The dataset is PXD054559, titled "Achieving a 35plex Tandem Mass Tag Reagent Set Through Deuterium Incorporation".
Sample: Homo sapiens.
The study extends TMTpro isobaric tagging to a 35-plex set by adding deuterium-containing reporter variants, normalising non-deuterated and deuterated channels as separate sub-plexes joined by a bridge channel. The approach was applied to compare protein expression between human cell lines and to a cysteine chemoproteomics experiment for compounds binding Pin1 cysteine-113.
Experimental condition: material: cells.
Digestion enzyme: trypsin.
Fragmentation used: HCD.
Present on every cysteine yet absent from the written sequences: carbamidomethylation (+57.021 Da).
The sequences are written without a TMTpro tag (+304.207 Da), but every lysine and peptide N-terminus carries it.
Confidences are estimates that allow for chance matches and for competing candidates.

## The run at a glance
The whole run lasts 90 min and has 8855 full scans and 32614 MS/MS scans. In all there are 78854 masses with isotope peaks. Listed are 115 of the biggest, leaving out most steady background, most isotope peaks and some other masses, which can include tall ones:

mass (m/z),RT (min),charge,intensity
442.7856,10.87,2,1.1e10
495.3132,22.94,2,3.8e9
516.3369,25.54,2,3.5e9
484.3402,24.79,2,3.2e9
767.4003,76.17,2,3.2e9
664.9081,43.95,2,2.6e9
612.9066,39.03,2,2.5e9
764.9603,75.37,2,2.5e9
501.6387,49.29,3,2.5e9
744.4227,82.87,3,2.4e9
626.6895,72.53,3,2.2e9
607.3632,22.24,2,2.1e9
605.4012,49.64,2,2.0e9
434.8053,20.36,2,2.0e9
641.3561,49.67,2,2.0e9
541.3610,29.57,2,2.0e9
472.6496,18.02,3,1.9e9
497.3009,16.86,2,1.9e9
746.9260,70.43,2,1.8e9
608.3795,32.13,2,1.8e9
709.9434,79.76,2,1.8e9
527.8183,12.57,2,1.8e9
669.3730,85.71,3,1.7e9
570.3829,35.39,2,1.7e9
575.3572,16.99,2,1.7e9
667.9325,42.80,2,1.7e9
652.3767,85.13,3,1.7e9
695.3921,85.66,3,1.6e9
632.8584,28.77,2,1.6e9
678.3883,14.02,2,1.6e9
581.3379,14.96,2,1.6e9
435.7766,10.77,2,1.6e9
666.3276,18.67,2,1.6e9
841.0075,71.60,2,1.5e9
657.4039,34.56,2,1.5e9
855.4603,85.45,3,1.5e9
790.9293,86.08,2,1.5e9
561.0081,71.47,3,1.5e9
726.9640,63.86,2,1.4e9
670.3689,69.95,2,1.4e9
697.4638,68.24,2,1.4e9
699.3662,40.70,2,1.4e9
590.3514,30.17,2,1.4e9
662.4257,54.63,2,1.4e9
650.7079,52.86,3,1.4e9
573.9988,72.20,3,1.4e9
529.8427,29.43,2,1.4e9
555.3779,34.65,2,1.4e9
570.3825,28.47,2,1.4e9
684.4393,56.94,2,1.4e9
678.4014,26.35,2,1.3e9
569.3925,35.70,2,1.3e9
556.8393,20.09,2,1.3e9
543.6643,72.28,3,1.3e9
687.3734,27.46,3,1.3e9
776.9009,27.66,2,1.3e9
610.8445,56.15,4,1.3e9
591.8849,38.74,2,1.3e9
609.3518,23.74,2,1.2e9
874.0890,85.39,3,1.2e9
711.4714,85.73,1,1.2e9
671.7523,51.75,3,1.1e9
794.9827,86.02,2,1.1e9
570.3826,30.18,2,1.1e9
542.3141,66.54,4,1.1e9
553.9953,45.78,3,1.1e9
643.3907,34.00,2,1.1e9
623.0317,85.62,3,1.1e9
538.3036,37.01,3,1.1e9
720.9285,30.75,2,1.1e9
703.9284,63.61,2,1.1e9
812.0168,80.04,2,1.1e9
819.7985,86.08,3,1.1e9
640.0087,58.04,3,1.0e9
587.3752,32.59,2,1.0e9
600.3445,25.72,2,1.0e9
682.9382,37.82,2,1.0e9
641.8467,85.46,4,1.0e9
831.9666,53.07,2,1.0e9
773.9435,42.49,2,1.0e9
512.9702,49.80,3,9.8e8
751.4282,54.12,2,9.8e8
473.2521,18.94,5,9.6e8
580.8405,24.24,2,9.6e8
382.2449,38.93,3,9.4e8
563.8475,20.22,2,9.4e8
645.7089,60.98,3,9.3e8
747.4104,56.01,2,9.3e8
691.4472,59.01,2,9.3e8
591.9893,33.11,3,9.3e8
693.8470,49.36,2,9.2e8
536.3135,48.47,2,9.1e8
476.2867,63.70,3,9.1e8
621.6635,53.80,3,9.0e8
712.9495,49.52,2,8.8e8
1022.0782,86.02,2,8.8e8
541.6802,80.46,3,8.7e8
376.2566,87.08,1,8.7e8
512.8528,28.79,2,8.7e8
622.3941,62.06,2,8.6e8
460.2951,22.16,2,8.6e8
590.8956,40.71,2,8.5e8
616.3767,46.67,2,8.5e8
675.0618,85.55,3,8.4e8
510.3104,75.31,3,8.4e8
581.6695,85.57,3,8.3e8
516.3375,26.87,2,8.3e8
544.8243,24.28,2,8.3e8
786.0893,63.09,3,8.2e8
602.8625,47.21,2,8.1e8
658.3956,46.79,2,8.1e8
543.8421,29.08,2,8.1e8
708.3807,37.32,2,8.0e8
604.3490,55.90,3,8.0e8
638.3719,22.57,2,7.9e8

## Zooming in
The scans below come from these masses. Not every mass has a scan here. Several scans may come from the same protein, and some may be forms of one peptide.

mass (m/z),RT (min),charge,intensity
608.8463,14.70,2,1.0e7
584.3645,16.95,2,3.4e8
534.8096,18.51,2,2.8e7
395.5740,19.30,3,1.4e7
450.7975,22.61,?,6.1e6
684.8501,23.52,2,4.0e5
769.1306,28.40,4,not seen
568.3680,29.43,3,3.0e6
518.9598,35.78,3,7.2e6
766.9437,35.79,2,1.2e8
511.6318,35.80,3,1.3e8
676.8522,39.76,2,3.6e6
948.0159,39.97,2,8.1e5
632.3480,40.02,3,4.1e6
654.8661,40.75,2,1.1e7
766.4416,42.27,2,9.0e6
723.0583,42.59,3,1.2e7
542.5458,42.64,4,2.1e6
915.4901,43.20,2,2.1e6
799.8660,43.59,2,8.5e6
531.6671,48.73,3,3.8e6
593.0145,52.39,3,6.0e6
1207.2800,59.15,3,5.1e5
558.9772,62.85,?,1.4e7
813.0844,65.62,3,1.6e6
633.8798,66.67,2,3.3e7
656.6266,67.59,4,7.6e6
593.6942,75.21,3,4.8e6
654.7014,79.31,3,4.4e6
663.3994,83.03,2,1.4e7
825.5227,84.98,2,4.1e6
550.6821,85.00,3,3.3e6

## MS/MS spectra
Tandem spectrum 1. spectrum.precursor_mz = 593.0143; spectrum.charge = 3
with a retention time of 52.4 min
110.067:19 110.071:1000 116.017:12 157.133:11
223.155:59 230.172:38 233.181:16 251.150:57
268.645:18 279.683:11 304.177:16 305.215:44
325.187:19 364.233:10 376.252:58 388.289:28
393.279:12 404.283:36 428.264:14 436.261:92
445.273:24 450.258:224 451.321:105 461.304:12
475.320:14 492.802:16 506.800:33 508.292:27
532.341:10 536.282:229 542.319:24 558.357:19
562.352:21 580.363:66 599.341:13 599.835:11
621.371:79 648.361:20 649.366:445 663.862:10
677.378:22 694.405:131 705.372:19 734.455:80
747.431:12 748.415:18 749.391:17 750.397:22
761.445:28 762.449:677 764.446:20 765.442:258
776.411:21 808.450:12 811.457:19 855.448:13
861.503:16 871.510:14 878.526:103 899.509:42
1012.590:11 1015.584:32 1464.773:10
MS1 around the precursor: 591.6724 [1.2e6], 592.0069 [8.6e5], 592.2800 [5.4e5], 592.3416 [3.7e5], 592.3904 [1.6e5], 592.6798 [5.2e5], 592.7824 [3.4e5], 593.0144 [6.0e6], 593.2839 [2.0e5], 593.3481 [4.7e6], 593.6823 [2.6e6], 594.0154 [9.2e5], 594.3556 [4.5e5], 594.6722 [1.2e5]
Explained peaks: 451.32 is y1 +K; 580.36 is y2 +E; 694.41 is y3 +N; 765.44 is y4 +A; 878.53 is y5 +L; 1015.58 is y6 +H; 508.29 is y6^2+; 376.25 is b1 +A; 536.28 is b2 +C; 649.37 is b3 +L; 762.45 is b4 +L; 899.51 is b5 +H; 450.26 is b5^2+; 1012.59 is b6 +L; 506.80 is b6^2+; 542.32 is b7^2+ +A; 599.34 is b8^2+ +N; 663.86 is b9^2+ +E; 562.35 is y2-18; 677.38 is y3-17; 747.43 is y4-18; 748.42 is y4-17; 861.50 is y5-17; 734.46 is a4; 871.51 is a5; 223.16 is LH-28 internal; 251.15 is LH internal; 364.23 is LLH internal; 110.07 is imm H; 305.22 is intact tag
Leading candidate: ACLLHLANEK (99%)
From: Condensin complex subunit 2 (NCAPH, Q15003)

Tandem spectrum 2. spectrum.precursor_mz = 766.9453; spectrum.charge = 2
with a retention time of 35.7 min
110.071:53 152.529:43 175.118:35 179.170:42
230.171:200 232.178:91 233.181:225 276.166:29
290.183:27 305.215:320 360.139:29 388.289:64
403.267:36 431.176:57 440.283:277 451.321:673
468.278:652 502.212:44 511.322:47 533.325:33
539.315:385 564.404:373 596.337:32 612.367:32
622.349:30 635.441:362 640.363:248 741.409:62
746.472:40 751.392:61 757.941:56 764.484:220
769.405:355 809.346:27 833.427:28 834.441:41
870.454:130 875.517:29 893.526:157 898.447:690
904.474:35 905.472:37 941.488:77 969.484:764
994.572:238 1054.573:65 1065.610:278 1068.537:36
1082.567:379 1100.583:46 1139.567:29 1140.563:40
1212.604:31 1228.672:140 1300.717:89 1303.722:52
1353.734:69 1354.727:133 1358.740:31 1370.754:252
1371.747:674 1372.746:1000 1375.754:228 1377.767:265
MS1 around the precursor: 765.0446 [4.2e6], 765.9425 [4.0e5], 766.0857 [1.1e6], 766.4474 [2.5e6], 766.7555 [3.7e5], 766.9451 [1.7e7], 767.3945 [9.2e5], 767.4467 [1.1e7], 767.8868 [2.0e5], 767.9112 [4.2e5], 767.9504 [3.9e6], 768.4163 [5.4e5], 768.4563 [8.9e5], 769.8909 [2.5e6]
Explained peaks: 451.32 is y1 +K; 564.40 is y2 +L; 635.44 is y3 +A; 764.48 is y4 +E; 893.53 is y5 +E; 994.57 is y6 +T; 1065.61 is y7 +A; 468.28 is b1 +Y; 539.32 is b2 +A; 640.36 is b3 +T; 769.41 is b4 +E; 898.45 is b5 +E; 969.48 is b6 +A; 1082.57 is b7 +L; 746.47 is y4-18; 875.52 is y5-18; 622.35 is b3-18; 751.39 is b4-18; 440.28 is a1; 511.32 is a2; 612.37 is a3; 741.41 is a4; 870.45 is a5; 941.49 is a6; 1054.57 is a7; 757.94 is parent-18^2+; 360.14 is TEE internal; 431.18 is ATEE internal; 305.22 is intact tag
Leading candidate: YATEEALK (99%)
From: Ubiquitin-conjugating enzyme E2 H (UBE2H, P62256)

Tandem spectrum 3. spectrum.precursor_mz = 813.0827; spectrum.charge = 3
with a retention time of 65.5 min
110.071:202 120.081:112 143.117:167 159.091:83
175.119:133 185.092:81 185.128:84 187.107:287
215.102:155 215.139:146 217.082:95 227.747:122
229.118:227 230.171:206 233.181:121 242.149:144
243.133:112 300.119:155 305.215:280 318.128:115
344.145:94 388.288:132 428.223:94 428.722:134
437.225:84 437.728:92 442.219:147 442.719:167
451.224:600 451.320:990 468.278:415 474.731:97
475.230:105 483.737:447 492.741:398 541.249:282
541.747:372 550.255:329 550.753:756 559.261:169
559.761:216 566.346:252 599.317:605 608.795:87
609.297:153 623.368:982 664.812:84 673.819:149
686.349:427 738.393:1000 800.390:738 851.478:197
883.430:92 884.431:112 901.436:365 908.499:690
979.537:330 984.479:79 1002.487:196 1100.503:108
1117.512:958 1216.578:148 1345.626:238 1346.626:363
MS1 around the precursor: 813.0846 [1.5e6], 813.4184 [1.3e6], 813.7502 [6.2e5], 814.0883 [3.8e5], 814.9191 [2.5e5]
Explained peaks: 451.32 is y1 +K; 566.35 is y2 +D; 623.37 is y3 +G; 738.39 is y4 +D; 851.48 is y5 +L; 908.50 is y6 +G; 979.54 is y7 +A; 468.28 is b1 +Y; 599.32 is b2 +M; 686.35 is b3 +S; 800.39 is b4 +N; 901.44 is b5 +T; 1002.49 is b6 +T; 1117.51 is b7 +D; 1216.58 is b8 +V; 1345.63 is b9 +E; 883.43 is b5-18; 984.48 is b6-18; 185.13 is LA internal; 187.11 is DV-28 internal; 215.10 is DV internal; 215.14 is EL-28 internal; 217.08 is TD internal; 229.12 is VE internal; 242.15 is LAG internal; 243.13 is EL internal; 300.12 is TTD-18 internal; 318.13 is TTD internal; 344.15 is DVE internal; 305.22 is intact tag; 1346.63 is b9 isotope
Leading candidate: YMSNTTDVELAGLDGDK (99%)
From: Protein transport protein Sec24C (SEC24C, P53992)

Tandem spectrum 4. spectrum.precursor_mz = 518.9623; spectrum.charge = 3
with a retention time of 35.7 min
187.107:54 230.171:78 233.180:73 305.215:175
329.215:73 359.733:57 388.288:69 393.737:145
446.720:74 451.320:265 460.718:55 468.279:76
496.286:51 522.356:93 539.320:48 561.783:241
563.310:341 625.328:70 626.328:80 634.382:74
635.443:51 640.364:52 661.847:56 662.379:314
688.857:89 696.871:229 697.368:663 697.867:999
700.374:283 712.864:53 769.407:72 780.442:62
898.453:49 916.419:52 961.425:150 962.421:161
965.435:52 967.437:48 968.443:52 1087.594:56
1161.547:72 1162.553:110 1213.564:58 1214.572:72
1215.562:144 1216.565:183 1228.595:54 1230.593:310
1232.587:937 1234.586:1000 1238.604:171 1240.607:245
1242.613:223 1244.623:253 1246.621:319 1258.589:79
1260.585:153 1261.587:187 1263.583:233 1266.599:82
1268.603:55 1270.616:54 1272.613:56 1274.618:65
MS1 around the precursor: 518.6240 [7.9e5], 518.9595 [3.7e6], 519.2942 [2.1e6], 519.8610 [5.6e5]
Explained peaks: 451.32 is y1 +K; 635.44 is y3 +AL; 393.74 is y4^2+ +E[Cation:Na]; 1087.59 is y7 +ATE; 468.28 is b1 +Y; 539.32 is b2 +A; 640.36 is b3 +T; 769.41 is b4 +E; 305.22 is intact tag
Leading candidate: YATEEALK plus a sodium ion in place of a proton (+21.982 Da), site not determined (40%)
From: Ubiquitin-conjugating enzyme E2 H (UBE2H, P62256), if the peptide is right

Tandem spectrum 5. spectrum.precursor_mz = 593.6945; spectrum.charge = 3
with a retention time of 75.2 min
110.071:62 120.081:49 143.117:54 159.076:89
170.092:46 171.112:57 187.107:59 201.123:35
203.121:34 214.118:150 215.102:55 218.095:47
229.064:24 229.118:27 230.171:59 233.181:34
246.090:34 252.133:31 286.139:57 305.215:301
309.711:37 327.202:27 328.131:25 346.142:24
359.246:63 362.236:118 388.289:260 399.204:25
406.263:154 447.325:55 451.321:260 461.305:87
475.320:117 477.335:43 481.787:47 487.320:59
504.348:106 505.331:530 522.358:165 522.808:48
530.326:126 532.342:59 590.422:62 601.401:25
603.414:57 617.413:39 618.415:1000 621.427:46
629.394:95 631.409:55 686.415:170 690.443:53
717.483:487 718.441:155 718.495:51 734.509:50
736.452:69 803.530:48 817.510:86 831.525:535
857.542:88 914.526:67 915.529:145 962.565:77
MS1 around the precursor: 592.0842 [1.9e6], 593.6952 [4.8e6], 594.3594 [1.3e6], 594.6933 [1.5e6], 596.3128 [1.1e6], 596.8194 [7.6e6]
Explained peaks: 451.32 is y1 +K; 522.36 is y2 +A; 621.43 is y3 +V; 718.44 is y4 +D[Dehydrated]; 817.51 is y5 +V; 406.26 is b1 +T; 505.33 is b2 +V; 618.42 is b3 +I; 717.48 is b4 +V; 831.53 is b5 +N; 962.57 is b6 +M; 504.35 is y2-18; 603.41 is y3-18; 487.32 is b2-18; 477.34 is a2; 590.42 is a3; 803.53 is a5; 143.12 is VA-28 internal; 171.11 is VA internal; 214.12 is VN internal; 218.10 is NM-28 internal; 246.09 is NM internal; 327.20 is IVN internal; 328.13 is MVD[Dehydrated] internal; 305.22 is intact tag
Leading candidate: TVIVNMVD[Dehydrated]VAK (85%)
From: Eukaryotic translation initiation factor 5 (EIF5, P55010)

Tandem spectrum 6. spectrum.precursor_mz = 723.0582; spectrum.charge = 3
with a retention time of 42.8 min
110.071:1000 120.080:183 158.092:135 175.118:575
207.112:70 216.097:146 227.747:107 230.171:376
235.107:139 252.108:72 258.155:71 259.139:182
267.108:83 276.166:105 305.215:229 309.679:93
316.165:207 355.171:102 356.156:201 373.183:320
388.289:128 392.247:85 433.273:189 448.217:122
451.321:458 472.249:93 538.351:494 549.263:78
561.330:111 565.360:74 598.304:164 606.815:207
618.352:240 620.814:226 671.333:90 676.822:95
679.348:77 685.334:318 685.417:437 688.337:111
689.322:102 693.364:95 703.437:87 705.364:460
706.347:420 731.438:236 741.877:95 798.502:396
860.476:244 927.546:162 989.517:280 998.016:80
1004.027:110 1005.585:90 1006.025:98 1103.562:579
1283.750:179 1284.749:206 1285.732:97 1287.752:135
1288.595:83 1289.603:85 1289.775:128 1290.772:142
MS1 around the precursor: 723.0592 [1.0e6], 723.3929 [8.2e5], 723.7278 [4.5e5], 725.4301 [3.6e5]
Explained peaks: 451.32 is y1 +K; 538.35 is y2 +S; 685.42 is y3 +F; 798.50 is y4 +L; 927.55 is y5 +E; 433.27 is b1 +Q; 561.33 is b2 +Q; 618.35 is b3 +G; 731.44 is b4 +L; 860.48 is b5 +E; 989.52 is b6 +E; 1103.56 is b7 +N; 620.81 is b8^2+ +H; 685.33 is b9^2+ +E; 741.88 is b10^2+ +L; 676.82 is b9-17^2+; 703.44 is a4; 207.11 is FS-28 internal; 235.11 is FS internal; 252.11 is NH internal; 267.11 is HE internal; 110.07 is imm H; 120.08 is imm F; 305.22 is intact tag
Leading candidate: QQGLEENHELFSK (99%)
From: Isoform 1 of Gamma-adducin (ADD3, Q9UEY8-2)

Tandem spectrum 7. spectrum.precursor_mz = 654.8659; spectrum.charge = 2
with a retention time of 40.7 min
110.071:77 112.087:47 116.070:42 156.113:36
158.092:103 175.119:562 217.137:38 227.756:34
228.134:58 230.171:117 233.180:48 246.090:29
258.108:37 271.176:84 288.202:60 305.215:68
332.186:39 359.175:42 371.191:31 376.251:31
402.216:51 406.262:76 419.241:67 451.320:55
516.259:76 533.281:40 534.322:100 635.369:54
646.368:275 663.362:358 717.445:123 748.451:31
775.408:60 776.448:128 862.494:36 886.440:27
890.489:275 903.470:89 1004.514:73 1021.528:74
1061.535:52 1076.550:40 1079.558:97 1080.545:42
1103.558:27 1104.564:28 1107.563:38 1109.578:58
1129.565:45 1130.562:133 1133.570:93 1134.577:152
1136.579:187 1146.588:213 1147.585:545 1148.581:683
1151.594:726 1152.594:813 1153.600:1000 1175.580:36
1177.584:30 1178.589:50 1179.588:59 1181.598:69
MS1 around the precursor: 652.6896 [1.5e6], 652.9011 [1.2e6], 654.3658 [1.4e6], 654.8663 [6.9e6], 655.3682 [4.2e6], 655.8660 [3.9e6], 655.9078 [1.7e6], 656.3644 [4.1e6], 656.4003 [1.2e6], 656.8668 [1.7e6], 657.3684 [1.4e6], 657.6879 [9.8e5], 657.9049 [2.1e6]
Explained peaks: 175.12 is y1 +R; 288.20 is y2 +L; 419.24 is y3 +M; 533.28 is y4 +N; 646.37 is y5 +L; 775.41 is y6 +E; 903.47 is y7 +Q; 406.26 is b1 +T; 534.32 is b2 +Q; 663.36 is b3 +E; 776.45 is b4 +L; 890.49 is b5 +N; 1021.53 is b6 +M; 158.09 is y1-17; 271.18 is y2-17; 402.22 is y3-17; 516.26 is y4-17; 886.44 is y7-17; 635.37 is a3; 748.45 is a4; 862.49 is a5; 359.18 is LNM internal; 371.19 is QEL internal; 112.09 is imm R-17; 305.22 is intact tag
Leading candidate: TQELNMLR (99%)
From: GRIP1-associated protein 1 (GRIPAP1, Q4V328)

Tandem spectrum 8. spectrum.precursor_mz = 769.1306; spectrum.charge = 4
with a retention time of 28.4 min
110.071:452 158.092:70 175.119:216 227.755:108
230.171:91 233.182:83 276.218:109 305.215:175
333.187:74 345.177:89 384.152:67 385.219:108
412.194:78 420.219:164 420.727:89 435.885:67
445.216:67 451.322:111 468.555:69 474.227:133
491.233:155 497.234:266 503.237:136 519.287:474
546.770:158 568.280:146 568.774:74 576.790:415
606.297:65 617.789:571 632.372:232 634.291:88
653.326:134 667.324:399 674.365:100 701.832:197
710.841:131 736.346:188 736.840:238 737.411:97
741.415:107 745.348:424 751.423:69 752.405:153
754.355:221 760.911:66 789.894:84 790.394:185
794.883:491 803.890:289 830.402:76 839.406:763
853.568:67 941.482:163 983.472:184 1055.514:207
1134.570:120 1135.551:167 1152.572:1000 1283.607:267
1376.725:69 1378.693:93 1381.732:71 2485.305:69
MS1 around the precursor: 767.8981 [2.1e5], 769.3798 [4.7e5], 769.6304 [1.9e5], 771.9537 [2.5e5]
Explained peaks: 175.12 is y1 +R; 333.19 is y3 +AS; 420.22 is y4 +S; 519.29 is y5 +V; 632.37 is y6 +I; 385.22 is y7^2+ +H; 941.48 is y9 +GD; 1055.51 is y10 +N; 1152.57 is y11 +P; 576.79 is y11^2+; 1283.61 is y12 +M; 674.37 is b3 +TMH; 983.47 is b6 +GHD; 617.79 is b8^2+ +HN; 412.19 is b8^3+; 667.32 is b9^2+ +V; 445.22 is b9^3+; 710.84 is b10^2+ +S; 474.23 is b10^3+; 754.36 is b11^2+ +S; 503.24 is b11^3+; 803.89 is b12^2+ +V; 839.41 is b13^2+ +A; 158.09 is y1-17; 751.42 is y7-18; 752.41 is y7-17; 1134.57 is y11-18; 1135.55 is y11-17; 568.28 is y11-17^2+; 1378.69 is y13-18; 701.83 is b10-18^2+; 745.35 is b11-18^2+; 794.88 is b12-18^2+; 830.40 is b13-18^2+; 345.18 is SSVA internal; 384.15 is PNGD internal; 634.29 is PNGDHI internal; 110.07 is imm H; 305.22 is intact tag
Leading candidate: TMHGHDHNVSSVAIMPNGDHIVSASR (99%)
From: Platelet-activating factor acetylhydrolase IB subunit beta (PAFAH1B1, P43034)

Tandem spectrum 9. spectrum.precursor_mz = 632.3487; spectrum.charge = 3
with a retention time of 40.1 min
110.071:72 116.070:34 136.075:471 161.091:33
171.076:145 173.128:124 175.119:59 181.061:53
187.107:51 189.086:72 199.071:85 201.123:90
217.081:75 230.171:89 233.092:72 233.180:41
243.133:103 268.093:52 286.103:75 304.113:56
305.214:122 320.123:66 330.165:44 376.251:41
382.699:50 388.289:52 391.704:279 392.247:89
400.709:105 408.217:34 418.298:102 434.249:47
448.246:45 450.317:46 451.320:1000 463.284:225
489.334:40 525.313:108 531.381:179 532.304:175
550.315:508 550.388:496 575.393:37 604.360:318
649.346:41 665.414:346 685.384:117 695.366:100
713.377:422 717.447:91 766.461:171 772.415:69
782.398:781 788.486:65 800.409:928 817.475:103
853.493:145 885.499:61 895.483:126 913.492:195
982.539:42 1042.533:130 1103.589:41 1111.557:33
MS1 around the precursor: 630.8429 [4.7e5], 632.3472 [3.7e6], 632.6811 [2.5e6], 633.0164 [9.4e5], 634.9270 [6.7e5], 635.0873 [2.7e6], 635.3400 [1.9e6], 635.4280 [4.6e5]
Explained peaks: 451.32 is y1 +K; 550.39 is y2 +V; 665.41 is y3 +D; 766.46 is y4 +T; 853.49 is y5 +S; 982.54 is y6 +E; 392.25 is b1 +S; 463.28 is b2 +A; 550.32 is b3 +S; 713.38 is b4 +Y; 800.41 is b5 +S; 913.49 is b6 +L; 1042.53 is b7 +E; 532.30 is b3-18; 695.37 is b4-18; 782.40 is b5-18; 895.48 is b6-18; 1111.56 is b8-18; 685.38 is a4; 772.42 is a5; 885.50 is a6; 161.09 is ST-28 internal; 171.08 is ST-18 internal; 173.13 is SL-28 internal; 189.09 is ST internal; 199.07 is ES-18 internal; 201.12 is SL internal; 217.08 is ES internal; 243.13 is LE internal; 286.10 is STD-18 internal; 304.11 is STD internal; 330.17 is SLE internal; 136.08 is imm Y; 305.21 is intact tag
Leading candidate: SASYSLESTDVK (99%)
From: GRB2-associated and regulator of MAPK protein 1 (GAREM1, Q9H706)

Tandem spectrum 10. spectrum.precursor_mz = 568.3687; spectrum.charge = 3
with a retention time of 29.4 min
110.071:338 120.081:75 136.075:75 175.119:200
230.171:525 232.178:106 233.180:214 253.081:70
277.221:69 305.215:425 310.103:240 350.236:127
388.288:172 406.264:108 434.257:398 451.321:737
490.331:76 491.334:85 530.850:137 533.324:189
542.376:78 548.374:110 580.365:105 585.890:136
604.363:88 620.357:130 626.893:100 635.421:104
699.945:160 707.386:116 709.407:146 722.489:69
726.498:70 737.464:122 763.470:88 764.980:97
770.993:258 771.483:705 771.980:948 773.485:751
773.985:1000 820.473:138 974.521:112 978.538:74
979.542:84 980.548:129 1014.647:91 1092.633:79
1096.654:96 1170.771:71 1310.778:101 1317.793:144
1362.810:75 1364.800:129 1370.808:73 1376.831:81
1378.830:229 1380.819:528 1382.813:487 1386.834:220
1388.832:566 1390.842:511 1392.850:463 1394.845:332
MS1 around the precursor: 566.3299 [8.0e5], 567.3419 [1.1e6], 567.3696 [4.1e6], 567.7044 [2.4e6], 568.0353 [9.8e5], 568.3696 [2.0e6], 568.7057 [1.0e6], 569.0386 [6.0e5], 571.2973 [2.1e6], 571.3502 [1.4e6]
Explained peaks: 451.32 is y1 +K; 542.38 is y4^2+ +SLK; 1170.77 is y5 +S; 585.89 is y5^2+; 533.32 is b2 +LD; 620.36 is b3 +S; 707.39 is b4 +S; 820.47 is b5 +L; 626.89 is b6^2+ +K; 305.22 is intact tag
Leading candidate: LDSSLKK (90%)
From: Regulator of nonsense transcripts 2 (UPF2, Q9HAU5)

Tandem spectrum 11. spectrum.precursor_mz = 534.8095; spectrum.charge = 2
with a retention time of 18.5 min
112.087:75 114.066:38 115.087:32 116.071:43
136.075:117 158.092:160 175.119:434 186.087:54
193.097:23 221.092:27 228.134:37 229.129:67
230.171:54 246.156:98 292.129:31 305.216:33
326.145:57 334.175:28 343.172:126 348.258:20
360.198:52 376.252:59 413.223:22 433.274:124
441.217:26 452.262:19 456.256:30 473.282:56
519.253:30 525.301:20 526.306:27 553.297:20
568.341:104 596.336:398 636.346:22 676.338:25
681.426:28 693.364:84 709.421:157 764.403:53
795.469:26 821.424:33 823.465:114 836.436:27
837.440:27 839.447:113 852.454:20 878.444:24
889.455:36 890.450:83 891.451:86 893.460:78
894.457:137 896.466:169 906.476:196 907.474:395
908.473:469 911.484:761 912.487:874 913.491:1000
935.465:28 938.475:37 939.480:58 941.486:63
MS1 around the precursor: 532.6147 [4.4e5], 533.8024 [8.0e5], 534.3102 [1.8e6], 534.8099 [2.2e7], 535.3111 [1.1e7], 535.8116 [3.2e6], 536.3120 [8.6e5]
Explained peaks: 175.12 is y1 +R; 246.16 is y2 +A; 360.20 is y3 +N; 473.28 is y4 +L; 636.35 is y5 +Y; 693.36 is y6 +G; 376.25 is b1 +A; 433.27 is b2 +G; 596.34 is b3 +Y; 709.42 is b4 +L; 823.47 is b5 +N; 158.09 is y1-17; 229.13 is y2-17; 343.17 is y3-17; 456.26 is y4-17; 676.34 is y6-17; 348.26 is a1; 568.34 is a3; 681.43 is a4; 795.47 is a5; 334.18 is GYL internal; 112.09 is imm R-17; 136.08 is imm Y; 305.22 is intact tag
Leading candidate: AGYLNAR (99%)
From: DCC-interacting protein 13-alpha (APPL1, Q9UKG1)

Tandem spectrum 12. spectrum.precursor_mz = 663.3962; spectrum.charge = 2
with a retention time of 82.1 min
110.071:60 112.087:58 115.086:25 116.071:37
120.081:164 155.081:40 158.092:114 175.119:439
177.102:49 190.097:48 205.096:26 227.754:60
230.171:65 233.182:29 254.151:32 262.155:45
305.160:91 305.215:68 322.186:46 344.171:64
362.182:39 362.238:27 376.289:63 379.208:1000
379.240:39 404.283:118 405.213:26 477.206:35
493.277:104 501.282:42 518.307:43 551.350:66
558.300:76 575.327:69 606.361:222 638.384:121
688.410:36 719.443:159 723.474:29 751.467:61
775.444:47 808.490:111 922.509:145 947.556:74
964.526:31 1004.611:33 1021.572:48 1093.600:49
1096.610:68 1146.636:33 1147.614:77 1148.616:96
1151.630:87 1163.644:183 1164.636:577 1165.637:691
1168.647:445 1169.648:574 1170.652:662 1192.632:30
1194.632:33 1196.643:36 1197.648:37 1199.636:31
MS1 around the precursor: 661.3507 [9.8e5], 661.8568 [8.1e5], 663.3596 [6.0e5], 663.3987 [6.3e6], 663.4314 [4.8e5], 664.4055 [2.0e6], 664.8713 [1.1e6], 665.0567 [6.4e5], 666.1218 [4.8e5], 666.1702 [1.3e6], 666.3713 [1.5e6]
Explained peaks: 175.12 is y1 +R; 322.19 is y2 +F; 518.31 is y4 +PV; 575.33 is y5 +G; 688.41 is y6 +I; 775.44 is y7 +S; 922.51 is y8 +F; 404.28 is b1 +V; 551.35 is b2 +F; 638.38 is b3 +S; 751.47 is b4 +I; 808.49 is b5 +G; 1004.61 is b7 +PV; 158.09 is y1-17; 305.16 is y2-17; 501.28 is y4-17; 558.30 is y5-17; 376.29 is a1; 723.47 is a4; 254.15 is GPV internal; 405.21 is FSIG internal; 112.09 is imm R-17; 120.08 is imm F; 305.22 is intact tag
Leading candidate: VFSIGPVFR (99%)
From: Aspartate--tRNA ligase, cytoplasmic (DARS1, P14868)

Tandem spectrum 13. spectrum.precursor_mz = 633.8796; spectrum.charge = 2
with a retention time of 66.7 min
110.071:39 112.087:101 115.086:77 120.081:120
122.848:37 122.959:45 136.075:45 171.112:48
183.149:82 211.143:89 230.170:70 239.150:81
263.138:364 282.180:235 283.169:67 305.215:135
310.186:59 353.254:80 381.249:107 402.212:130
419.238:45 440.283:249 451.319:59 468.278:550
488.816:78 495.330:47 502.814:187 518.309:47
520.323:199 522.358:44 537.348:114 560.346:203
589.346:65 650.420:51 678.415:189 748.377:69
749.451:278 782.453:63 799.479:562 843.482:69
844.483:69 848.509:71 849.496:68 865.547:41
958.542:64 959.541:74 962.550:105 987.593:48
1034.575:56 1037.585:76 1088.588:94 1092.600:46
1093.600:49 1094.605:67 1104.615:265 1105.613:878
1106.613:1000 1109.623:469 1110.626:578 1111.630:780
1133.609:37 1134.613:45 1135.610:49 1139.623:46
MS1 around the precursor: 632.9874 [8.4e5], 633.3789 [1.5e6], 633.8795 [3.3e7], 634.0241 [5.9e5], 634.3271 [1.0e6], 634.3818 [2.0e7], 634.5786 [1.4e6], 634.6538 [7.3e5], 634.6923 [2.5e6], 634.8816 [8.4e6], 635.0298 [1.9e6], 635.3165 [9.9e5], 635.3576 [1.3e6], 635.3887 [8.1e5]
Explained peaks: 263.14 is y2 +PF; 419.24 is y3 +R; 518.31 is y4 +V; 589.35 is y5 +A; 799.48 is y7 +PL; 468.28 is b1 +Y; 678.42 is b3 +PL; 749.45 is b4 +A; 502.81 is b6^2+ +VR; 402.21 is y3-17; 782.45 is y7-17; 987.59 is b6-17; 440.28 is a1; 650.42 is a3; 282.18 is PLA internal; 381.25 is PLAV internal; 537.35 is PLAVR internal; 112.09 is imm R-17; 120.08 is imm F; 136.08 is imm Y; 305.22 is intact tag
Leading candidate: YPLAVRPF (98%)
From: Aspartate--tRNA ligase, cytoplasmic (DARS1, P14868)

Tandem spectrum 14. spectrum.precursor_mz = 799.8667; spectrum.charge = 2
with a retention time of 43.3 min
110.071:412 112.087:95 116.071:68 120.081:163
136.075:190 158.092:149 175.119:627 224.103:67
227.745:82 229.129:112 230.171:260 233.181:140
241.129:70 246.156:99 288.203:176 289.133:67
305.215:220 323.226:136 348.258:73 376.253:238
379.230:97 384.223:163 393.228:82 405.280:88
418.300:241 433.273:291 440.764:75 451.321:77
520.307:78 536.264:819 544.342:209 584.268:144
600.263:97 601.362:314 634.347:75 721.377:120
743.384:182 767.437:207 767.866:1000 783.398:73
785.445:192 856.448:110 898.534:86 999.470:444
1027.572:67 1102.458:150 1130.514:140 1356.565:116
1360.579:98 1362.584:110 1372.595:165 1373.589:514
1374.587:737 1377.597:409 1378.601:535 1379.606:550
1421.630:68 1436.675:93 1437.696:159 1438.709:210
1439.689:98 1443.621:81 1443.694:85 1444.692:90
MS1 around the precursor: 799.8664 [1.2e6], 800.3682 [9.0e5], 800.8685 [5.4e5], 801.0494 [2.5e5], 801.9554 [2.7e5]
Explained peaks: 175.12 is y1 +R; 600.26 is y4 +M[Oxidation]FM; 433.27 is b1 +Q; 520.31 is b2 +S; 634.35 is b3 +N; 721.38 is b4 +S; 999.47 is b6 +YD; 158.09 is y1-17; 289.13 is y2-17; 536.26 is y4-64; 1102.46 is y9-64; 405.28 is a1; 767.87 is parent-64^2+; 112.09 is imm R-17; 120.08 is imm F; 136.08 is imm Y; 305.22 is intact tag
Leading candidate: QSNSYDM[Oxidation]FMR (60%) or QSNSYDMFM[Oxidation]R (40%)
From: Aspartate--tRNA ligase, cytoplasmic (DARS1, P14868)

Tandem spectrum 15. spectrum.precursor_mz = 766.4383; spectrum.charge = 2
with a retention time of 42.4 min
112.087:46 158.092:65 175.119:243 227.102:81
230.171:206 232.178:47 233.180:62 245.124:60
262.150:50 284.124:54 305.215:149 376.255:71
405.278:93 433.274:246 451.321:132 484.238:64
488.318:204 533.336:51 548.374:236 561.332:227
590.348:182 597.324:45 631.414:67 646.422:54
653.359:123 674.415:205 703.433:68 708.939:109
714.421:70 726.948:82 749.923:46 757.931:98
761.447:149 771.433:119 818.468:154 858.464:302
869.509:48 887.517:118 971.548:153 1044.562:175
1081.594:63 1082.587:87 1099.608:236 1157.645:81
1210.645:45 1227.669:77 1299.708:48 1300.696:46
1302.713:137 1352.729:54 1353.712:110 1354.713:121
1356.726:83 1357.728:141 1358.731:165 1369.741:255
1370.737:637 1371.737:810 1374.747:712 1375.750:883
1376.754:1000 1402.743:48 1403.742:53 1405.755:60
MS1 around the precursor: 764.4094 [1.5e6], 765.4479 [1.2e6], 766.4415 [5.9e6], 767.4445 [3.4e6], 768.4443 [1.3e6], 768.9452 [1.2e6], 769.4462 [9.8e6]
Explained peaks: 175.12 is y1 +R; 262.15 is y2 +S; 488.32 is y4 +LL; 771.43 is y7 +GPE; 858.46 is y8 +S; 971.55 is y9 +I; 1099.61 is y10 +Q; 433.27 is b1 +Q; 561.33 is b2 +Q; 674.42 is b3 +I; 761.45 is b4 +S; 818.47 is b5 +G; 1044.56 is b7 +PE; 1157.65 is b8 +L; 158.09 is y1-17; 245.12 is y2-17; 1081.59 is y10-18; 1082.59 is y10-17; 405.28 is a1; 533.34 is a2; 646.42 is a3; 757.93 is parent-17^2+; 284.12 is GPE internal; 112.09 is imm R-17; 305.22 is intact tag
Leading candidate: QQISGPELLSR (99%)
From: E3 ubiquitin-protein ligase RLIM (RLIM, Q9NVW2)

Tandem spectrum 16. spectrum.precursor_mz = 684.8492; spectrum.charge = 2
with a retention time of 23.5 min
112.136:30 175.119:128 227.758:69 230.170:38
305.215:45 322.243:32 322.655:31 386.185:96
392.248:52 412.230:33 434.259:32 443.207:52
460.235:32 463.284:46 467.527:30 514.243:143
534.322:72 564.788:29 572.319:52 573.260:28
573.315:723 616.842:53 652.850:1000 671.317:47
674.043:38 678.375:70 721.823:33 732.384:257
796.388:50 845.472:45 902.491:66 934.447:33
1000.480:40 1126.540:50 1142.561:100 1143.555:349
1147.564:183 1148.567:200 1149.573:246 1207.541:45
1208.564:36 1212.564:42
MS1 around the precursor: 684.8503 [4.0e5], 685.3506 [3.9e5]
Explained peaks: 175.12 is y1 +R; 460.24 is y4 +GPM; 573.32 is y5 +L; 392.25 is b1 +S; 463.28 is b2 +A; 534.32 is b3 +A; 796.39 is b5 +M[Oxidation]D; 386.19 is y3-17; 443.21 is y4-17; 671.32 is y6-17; 732.38 is b5-64; 845.47 is b6-64; 902.49 is b7-64; 652.85 is parent-64^2+; 305.22 is intact tag
Leading candidate: SAAM[Oxidation]DLGPMR (99%)
From: Pyridoxine-5'-phosphate oxidase (PNPO, Q9NVS9)

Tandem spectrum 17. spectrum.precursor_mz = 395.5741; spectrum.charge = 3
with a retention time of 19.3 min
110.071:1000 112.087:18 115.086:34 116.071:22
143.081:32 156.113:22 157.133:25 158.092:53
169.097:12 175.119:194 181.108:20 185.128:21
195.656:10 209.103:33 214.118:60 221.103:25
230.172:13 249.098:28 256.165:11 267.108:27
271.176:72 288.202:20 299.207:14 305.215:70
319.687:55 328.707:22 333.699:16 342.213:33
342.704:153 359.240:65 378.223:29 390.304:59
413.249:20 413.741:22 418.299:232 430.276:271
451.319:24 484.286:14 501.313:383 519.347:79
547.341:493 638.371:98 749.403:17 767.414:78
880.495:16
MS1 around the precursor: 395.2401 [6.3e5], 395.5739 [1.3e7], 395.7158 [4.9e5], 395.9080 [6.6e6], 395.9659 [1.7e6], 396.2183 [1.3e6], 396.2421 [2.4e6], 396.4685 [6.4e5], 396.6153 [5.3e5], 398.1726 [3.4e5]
Explained peaks: 175.12 is y1 +R; 288.20 is y2 +L; 359.24 is y3 +A; 430.28 is y4 +A; 501.31 is y5 +A; 638.37 is y6 +H; 319.69 is y6^2+; 767.41 is y7 +E; 418.30 is b1 +L; 547.34 is b2 +E; 342.70 is b3^2+ +H; 378.22 is b4^2+ +A; 413.74 is b5^2+ +A; 158.09 is y1-17; 271.18 is y2-17; 342.21 is y3-17; 413.25 is y4-17; 484.29 is y5-17; 749.40 is y7-18; 333.70 is b3-18^2+; 390.30 is a1; 519.35 is a2; 115.09 is AA-28 internal; 143.08 is AA internal; 157.13 is AL-28 internal; 181.11 is HA-28 internal; 185.13 is AL internal; 209.10 is HA internal; 214.12 is AAA internal; 249.10 is EH-18 internal; 256.17 is AAL internal; 267.11 is EH internal; 110.07 is imm H; 112.09 is imm R-17; 305.22 is intact tag
Leading candidate: LEHAAALR (99%)
From: GRIP1-associated protein 1 (GRIPAP1, Q4V328)

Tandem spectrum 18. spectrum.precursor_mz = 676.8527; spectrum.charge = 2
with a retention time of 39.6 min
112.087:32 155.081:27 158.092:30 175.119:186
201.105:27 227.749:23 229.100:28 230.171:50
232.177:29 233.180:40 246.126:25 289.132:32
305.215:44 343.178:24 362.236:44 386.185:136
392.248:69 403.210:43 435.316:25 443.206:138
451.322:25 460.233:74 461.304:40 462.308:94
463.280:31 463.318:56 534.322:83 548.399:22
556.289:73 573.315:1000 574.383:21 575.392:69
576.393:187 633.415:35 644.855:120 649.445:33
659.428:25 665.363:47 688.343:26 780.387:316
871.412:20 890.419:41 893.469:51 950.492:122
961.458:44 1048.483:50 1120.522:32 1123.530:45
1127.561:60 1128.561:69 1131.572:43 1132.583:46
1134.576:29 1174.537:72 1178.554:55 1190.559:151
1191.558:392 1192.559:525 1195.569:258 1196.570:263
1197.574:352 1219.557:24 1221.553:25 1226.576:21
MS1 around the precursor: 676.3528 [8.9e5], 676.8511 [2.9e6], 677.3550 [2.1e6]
Against scan 16, this peptide measures about 15.99 Da lighter. Recurring here: that scan's b1, b2, b3, y1, y4 and y5. Shifted by that mass: that scan's b5 to 780.39.
Explained peaks: 175.12 is y1 +R; 403.21 is y3 +PM; 460.23 is y4 +G; 573.32 is y5 +L; 688.34 is y6 +D; 890.42 is y8 +AM; 961.46 is y9 +A; 392.25 is b1 +S; 463.28 is b2 +A; 534.32 is b3 +A; 665.36 is b4 +M; 780.39 is b5 +D; 893.47 is b6 +L; 950.49 is b7 +G; 158.09 is y1-17; 289.13 is y2-17; 386.19 is y3-17; 443.21 is y4-17; 556.29 is y5-17; 155.08 is GP internal; 201.11 is PM-28 internal; 229.10 is PM internal; 112.09 is imm R-17; 305.22 is intact tag
Leading candidate: SAAMDLGPMR (99%)
From: Pyridoxine-5'-phosphate oxidase (PNPO, Q9NVS9)

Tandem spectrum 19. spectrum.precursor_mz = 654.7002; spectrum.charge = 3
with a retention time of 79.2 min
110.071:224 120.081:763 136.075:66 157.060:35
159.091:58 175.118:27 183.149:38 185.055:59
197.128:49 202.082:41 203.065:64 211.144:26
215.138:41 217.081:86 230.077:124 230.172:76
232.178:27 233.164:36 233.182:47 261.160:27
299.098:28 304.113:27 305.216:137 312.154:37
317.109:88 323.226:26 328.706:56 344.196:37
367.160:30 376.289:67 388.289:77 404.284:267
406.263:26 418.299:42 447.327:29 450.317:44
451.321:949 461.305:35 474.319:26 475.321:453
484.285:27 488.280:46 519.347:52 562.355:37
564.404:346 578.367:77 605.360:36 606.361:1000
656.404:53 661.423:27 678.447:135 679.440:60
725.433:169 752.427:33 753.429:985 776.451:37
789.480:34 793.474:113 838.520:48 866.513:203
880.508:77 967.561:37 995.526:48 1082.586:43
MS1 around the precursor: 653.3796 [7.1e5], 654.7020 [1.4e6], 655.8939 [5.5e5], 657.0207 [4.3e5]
Explained peaks: 451.32 is y1 +K; 564.40 is y2 +I; 678.45 is y3 +N; 404.28 is b1 +V; 475.32 is b2 +A; 606.36 is b3 +M; 753.43 is b4 +F; 866.51 is b5 +L; 967.56 is b6 +T; 1082.59 is b7 +D; 661.42 is y3-17; 376.29 is a1; 447.33 is a2; 578.37 is a3; 725.43 is a4; 838.52 is a5; 185.06 is DS-18 internal; 197.13 is LT-18 internal; 202.08 is SN internal; 203.07 is DS internal; 215.14 is LT internal; 217.08 is TD internal; 233.16 is FL-28 internal; 261.16 is FL internal; 299.10 is DSN-18 internal; 304.11 is TDS internal; 317.11 is DSN internal; 120.08 is imm F; 305.22 is intact tag
Leading candidate: VAMFLTDSNNIK with an M+1 precursor (90%)

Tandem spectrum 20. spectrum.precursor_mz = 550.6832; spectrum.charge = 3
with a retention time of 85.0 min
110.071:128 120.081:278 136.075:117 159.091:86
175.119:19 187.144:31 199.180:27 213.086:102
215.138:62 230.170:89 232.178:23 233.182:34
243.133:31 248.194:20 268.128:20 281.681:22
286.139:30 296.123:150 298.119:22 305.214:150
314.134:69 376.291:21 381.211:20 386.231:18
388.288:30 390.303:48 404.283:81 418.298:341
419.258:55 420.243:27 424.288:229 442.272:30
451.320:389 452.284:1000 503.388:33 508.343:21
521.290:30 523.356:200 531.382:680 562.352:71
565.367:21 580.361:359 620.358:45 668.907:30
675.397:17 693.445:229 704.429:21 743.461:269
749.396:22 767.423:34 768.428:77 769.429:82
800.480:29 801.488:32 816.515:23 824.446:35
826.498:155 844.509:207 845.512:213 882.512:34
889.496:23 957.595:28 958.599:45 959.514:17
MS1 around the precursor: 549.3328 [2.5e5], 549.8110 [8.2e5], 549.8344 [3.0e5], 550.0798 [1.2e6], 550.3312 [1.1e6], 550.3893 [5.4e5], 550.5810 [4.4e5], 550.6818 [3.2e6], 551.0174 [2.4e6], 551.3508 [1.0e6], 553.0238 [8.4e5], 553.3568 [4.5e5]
Explained peaks: 451.32 is y1 +K; 580.36 is y2 +E; 693.45 is y3 +L; 418.30 is b1 +L; 531.38 is b2 +L; 743.46 is b4 +PD; 844.51 is b5 +T; 957.60 is b6 +I; 562.35 is y2-18; 281.68 is y2-18^2+; 826.50 is b5-18; 390.30 is a1; 503.39 is a2; 816.52 is a5; 187.14 is TI-28 internal; 213.09 is PD internal; 215.14 is TI internal; 243.13 is LE internal; 296.12 is PDT-18 internal; 314.13 is PDT internal; 305.21 is intact tag; 845.51 is b5 isotope
Leading candidate: LLPDTILEK (99%)
From: U3 small nucleolar RNA-associated protein NOL7 (NOL7, Q9UMY1)

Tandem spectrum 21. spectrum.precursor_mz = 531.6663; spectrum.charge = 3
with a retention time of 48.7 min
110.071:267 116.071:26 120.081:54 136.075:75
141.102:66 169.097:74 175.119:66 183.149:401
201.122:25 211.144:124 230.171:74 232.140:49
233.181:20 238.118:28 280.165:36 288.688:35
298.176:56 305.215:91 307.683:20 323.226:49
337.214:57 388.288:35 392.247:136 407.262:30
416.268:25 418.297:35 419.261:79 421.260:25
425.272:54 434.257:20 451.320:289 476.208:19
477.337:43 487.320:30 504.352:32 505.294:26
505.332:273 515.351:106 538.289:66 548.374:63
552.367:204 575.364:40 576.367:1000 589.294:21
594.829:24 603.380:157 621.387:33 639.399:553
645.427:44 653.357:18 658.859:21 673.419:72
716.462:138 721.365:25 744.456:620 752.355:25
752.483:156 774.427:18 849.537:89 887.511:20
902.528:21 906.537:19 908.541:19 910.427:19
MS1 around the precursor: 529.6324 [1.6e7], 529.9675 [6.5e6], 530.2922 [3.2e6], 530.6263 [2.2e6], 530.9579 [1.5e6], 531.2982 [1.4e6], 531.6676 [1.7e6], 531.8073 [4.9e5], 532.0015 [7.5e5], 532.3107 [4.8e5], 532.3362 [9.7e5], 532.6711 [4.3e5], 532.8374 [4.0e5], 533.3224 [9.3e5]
Explained peaks: 451.32 is y1 +K; 552.37 is y2 +T; 639.40 is y3 +S; 752.48 is y4 +L; 849.54 is y5 +P; 425.27 is y5^2+; 392.25 is b1 +S; 505.33 is b2 +L; 576.37 is b3 +A; 673.42 is b4 +P; 744.46 is b5 +A; 621.39 is y3-18; 416.27 is y5-18^2+; 487.32 is b2-18; 477.34 is a2; 548.37 is a3; 645.43 is a4; 716.46 is a5; 141.10 is AP-28 internal; 169.10 is AP internal; 183.15 is PL-28 internal; 201.12 is LS internal; 211.14 is PL internal; 280.17 is PLS-18 internal; 298.18 is PLS internal; 305.22 is intact tag
Leading candidate: SLAPAPLSTK (99%)
From: Pituitary homeobox 1 (PITX1, P78337)

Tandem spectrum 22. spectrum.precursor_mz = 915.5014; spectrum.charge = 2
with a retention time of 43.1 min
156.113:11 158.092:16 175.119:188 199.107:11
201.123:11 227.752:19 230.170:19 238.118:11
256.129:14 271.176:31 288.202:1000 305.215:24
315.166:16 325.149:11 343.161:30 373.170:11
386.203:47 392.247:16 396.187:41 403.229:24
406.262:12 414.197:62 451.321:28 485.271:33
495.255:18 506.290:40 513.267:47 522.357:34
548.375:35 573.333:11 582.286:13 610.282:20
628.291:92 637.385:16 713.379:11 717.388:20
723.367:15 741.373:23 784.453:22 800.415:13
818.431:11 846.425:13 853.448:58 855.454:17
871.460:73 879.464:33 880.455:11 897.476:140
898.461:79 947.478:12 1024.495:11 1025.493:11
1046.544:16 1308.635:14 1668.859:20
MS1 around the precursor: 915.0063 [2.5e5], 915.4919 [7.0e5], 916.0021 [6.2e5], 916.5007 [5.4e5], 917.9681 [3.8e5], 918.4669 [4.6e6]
Explained peaks: 451.32 is y1 +K; 522.36 is y2 +A; 637.39 is y3 +D; 784.45 is y4 +F; 392.25 is b1 +S; 506.29 is b2 +N; 846.43 is b5 +PEN; 947.48 is b6 +T; 1046.54 is b7 +V; 1308.64 is b9 +FD; 818.43 is a5; 305.22 is intact tag
Leading candidate: SNPENTVFDAK (90%)
From: Endoplasmic reticulum chaperone BiP (HSPA5, P11021)

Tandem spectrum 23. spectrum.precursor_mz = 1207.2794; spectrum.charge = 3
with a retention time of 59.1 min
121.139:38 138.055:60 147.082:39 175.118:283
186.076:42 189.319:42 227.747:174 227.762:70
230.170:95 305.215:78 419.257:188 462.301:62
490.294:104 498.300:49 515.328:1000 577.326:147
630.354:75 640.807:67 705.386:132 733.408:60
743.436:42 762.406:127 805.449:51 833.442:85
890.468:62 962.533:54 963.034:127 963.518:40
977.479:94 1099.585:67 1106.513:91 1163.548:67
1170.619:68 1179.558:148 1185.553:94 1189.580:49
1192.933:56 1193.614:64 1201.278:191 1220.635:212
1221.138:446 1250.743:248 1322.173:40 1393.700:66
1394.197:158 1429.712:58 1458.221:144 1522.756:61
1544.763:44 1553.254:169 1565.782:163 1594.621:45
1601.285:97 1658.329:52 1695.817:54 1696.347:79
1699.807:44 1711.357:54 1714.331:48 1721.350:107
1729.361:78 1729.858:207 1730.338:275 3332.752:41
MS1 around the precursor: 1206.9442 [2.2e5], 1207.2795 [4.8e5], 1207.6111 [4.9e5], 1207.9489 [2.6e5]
Explained peaks: 175.12 is y1 +R; 515.33 is y4 +LQV; 630.35 is y5 +D; 743.44 is y6 +L; 1250.74 is y11; 963.03 is y18^2+; 1099.59 is y21^2+ +SGE; 1170.62 is y23^2+ +AA; 1221.14 is y24^2+ +T; 1322.17 is y26^2+ +SD; 1394.20 is y28^2+ +GS; 1429.71 is y29^2+ +A; 1458.22 is y30^2+ +G; 1565.78 is y32^2+ +SQ; 1601.29 is y33^2+ +A; 419.26 is b1 +N; 490.29 is b2 +A; 577.33 is b3 +S; 705.39 is b4 +Q; 762.41 is b5 +G; 833.44 is b6 +A; 890.47 is b7 +G; 977.48 is b8 +S; 1179.56 is b10 +SD; 1185.55 is b23^2+; 1553.25 is b30^2+; 498.30 is y4-17; 1544.76 is b30-17^2+; 1714.33 is b33-18^2+; 462.30 is a2; 805.45 is a6; 1201.28 is parent-18^3+; 305.22 is intact tag
Leading candidate: NASQGAGSSDTAASGESTGSGQ[Deamidated]RPPTIVLDLQVR (75%)
From: E3 ubiquitin-protein ligase RLIM (RLIM, Q9NVW2), if the peptide is right

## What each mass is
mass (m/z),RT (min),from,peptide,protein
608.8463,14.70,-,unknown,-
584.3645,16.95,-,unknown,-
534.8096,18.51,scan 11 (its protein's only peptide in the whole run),AGYLNAR,APPL1 (rests on one peptide)
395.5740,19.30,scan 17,LEHAAALR,GRIPAP1
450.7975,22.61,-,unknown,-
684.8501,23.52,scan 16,SAAM[Oxidation]DLGPMR,PNPO
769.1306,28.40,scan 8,TMHGHDHNVSSVAIMPNGDHIVSASR,PAFAH1B1
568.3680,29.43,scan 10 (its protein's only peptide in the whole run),LDSSLKK,UPF2 (rests on one peptide)
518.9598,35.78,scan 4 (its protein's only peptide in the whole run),YATEEALK + a sodium ion in place of a proton (+21.982 Da) (site open) (only a guess),"UBE2H, if the peptide is right (rests on one peptide)"
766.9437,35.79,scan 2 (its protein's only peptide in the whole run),YATEEALK,UBE2H (rests on one peptide)
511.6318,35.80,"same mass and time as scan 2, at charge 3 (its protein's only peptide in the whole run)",YATEEALK,UBE2H (rests on one peptide)
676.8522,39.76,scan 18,SAAMDLGPMR,PNPO
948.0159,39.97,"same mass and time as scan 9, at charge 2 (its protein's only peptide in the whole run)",SASYSLESTDVK,GAREM1 (rests on one peptide)
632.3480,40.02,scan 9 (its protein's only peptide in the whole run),SASYSLESTDVK,GAREM1 (rests on one peptide)
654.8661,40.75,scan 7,TQELNMLR,GRIPAP1
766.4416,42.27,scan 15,QQISGPELLSR,RLIM
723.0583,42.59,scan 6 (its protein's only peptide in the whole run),QQGLEENHELFSK,ADD3 (rests on one peptide)
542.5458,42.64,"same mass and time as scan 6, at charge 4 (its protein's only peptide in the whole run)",QQGLEENHELFSK,ADD3 (rests on one peptide)
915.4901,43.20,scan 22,SNPENTVFDAK,HSPA5
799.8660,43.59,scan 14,QSNSYDM[Oxidation]FMR (site uncertain),DARS1
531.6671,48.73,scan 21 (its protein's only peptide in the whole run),SLAPAPLSTK,PITX1 (rests on one peptide)
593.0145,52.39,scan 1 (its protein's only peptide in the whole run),ACLLHLANEK,NCAPH (rests on one peptide)
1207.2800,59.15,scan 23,NASQGAGSSDTAASGESTGSGQ[Deamidated]RPPTIVLDLQVR (uncertain),"RLIM, if the peptide is right"
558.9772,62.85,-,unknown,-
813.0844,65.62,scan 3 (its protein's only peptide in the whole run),YMSNTTDVELAGLDGDK,SEC24C (rests on one peptide)
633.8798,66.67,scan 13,YPLAVRPF,DARS1
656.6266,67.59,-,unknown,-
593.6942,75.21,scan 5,TVIVNMVD[Dehydrated]VAK,EIF5
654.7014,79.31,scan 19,VAMFLTDSNNIK with an M+1 precursor,-
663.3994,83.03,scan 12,VFSIGPVFR,DARS1
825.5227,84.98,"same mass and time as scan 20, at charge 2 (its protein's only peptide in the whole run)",LLPDTILEK,NOL7 (rests on one peptide)
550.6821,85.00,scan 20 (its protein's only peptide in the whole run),LLPDTILEK,NOL7 (rests on one peptide)

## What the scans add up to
- Scans 7 and 17: 2 peptides of GRIP1-associated protein 1 (GRIPAP1, Q4V328). These scans cover residues 304-311 and 353-360 of its 841 residues.
- Scans 12, 13 and 14: 3 peptides of Aspartate--tRNA ligase, cytoplasmic (DARS1, P14868). These scans cover residues 265-273, 394-401 and 412-421 of its 501 residues.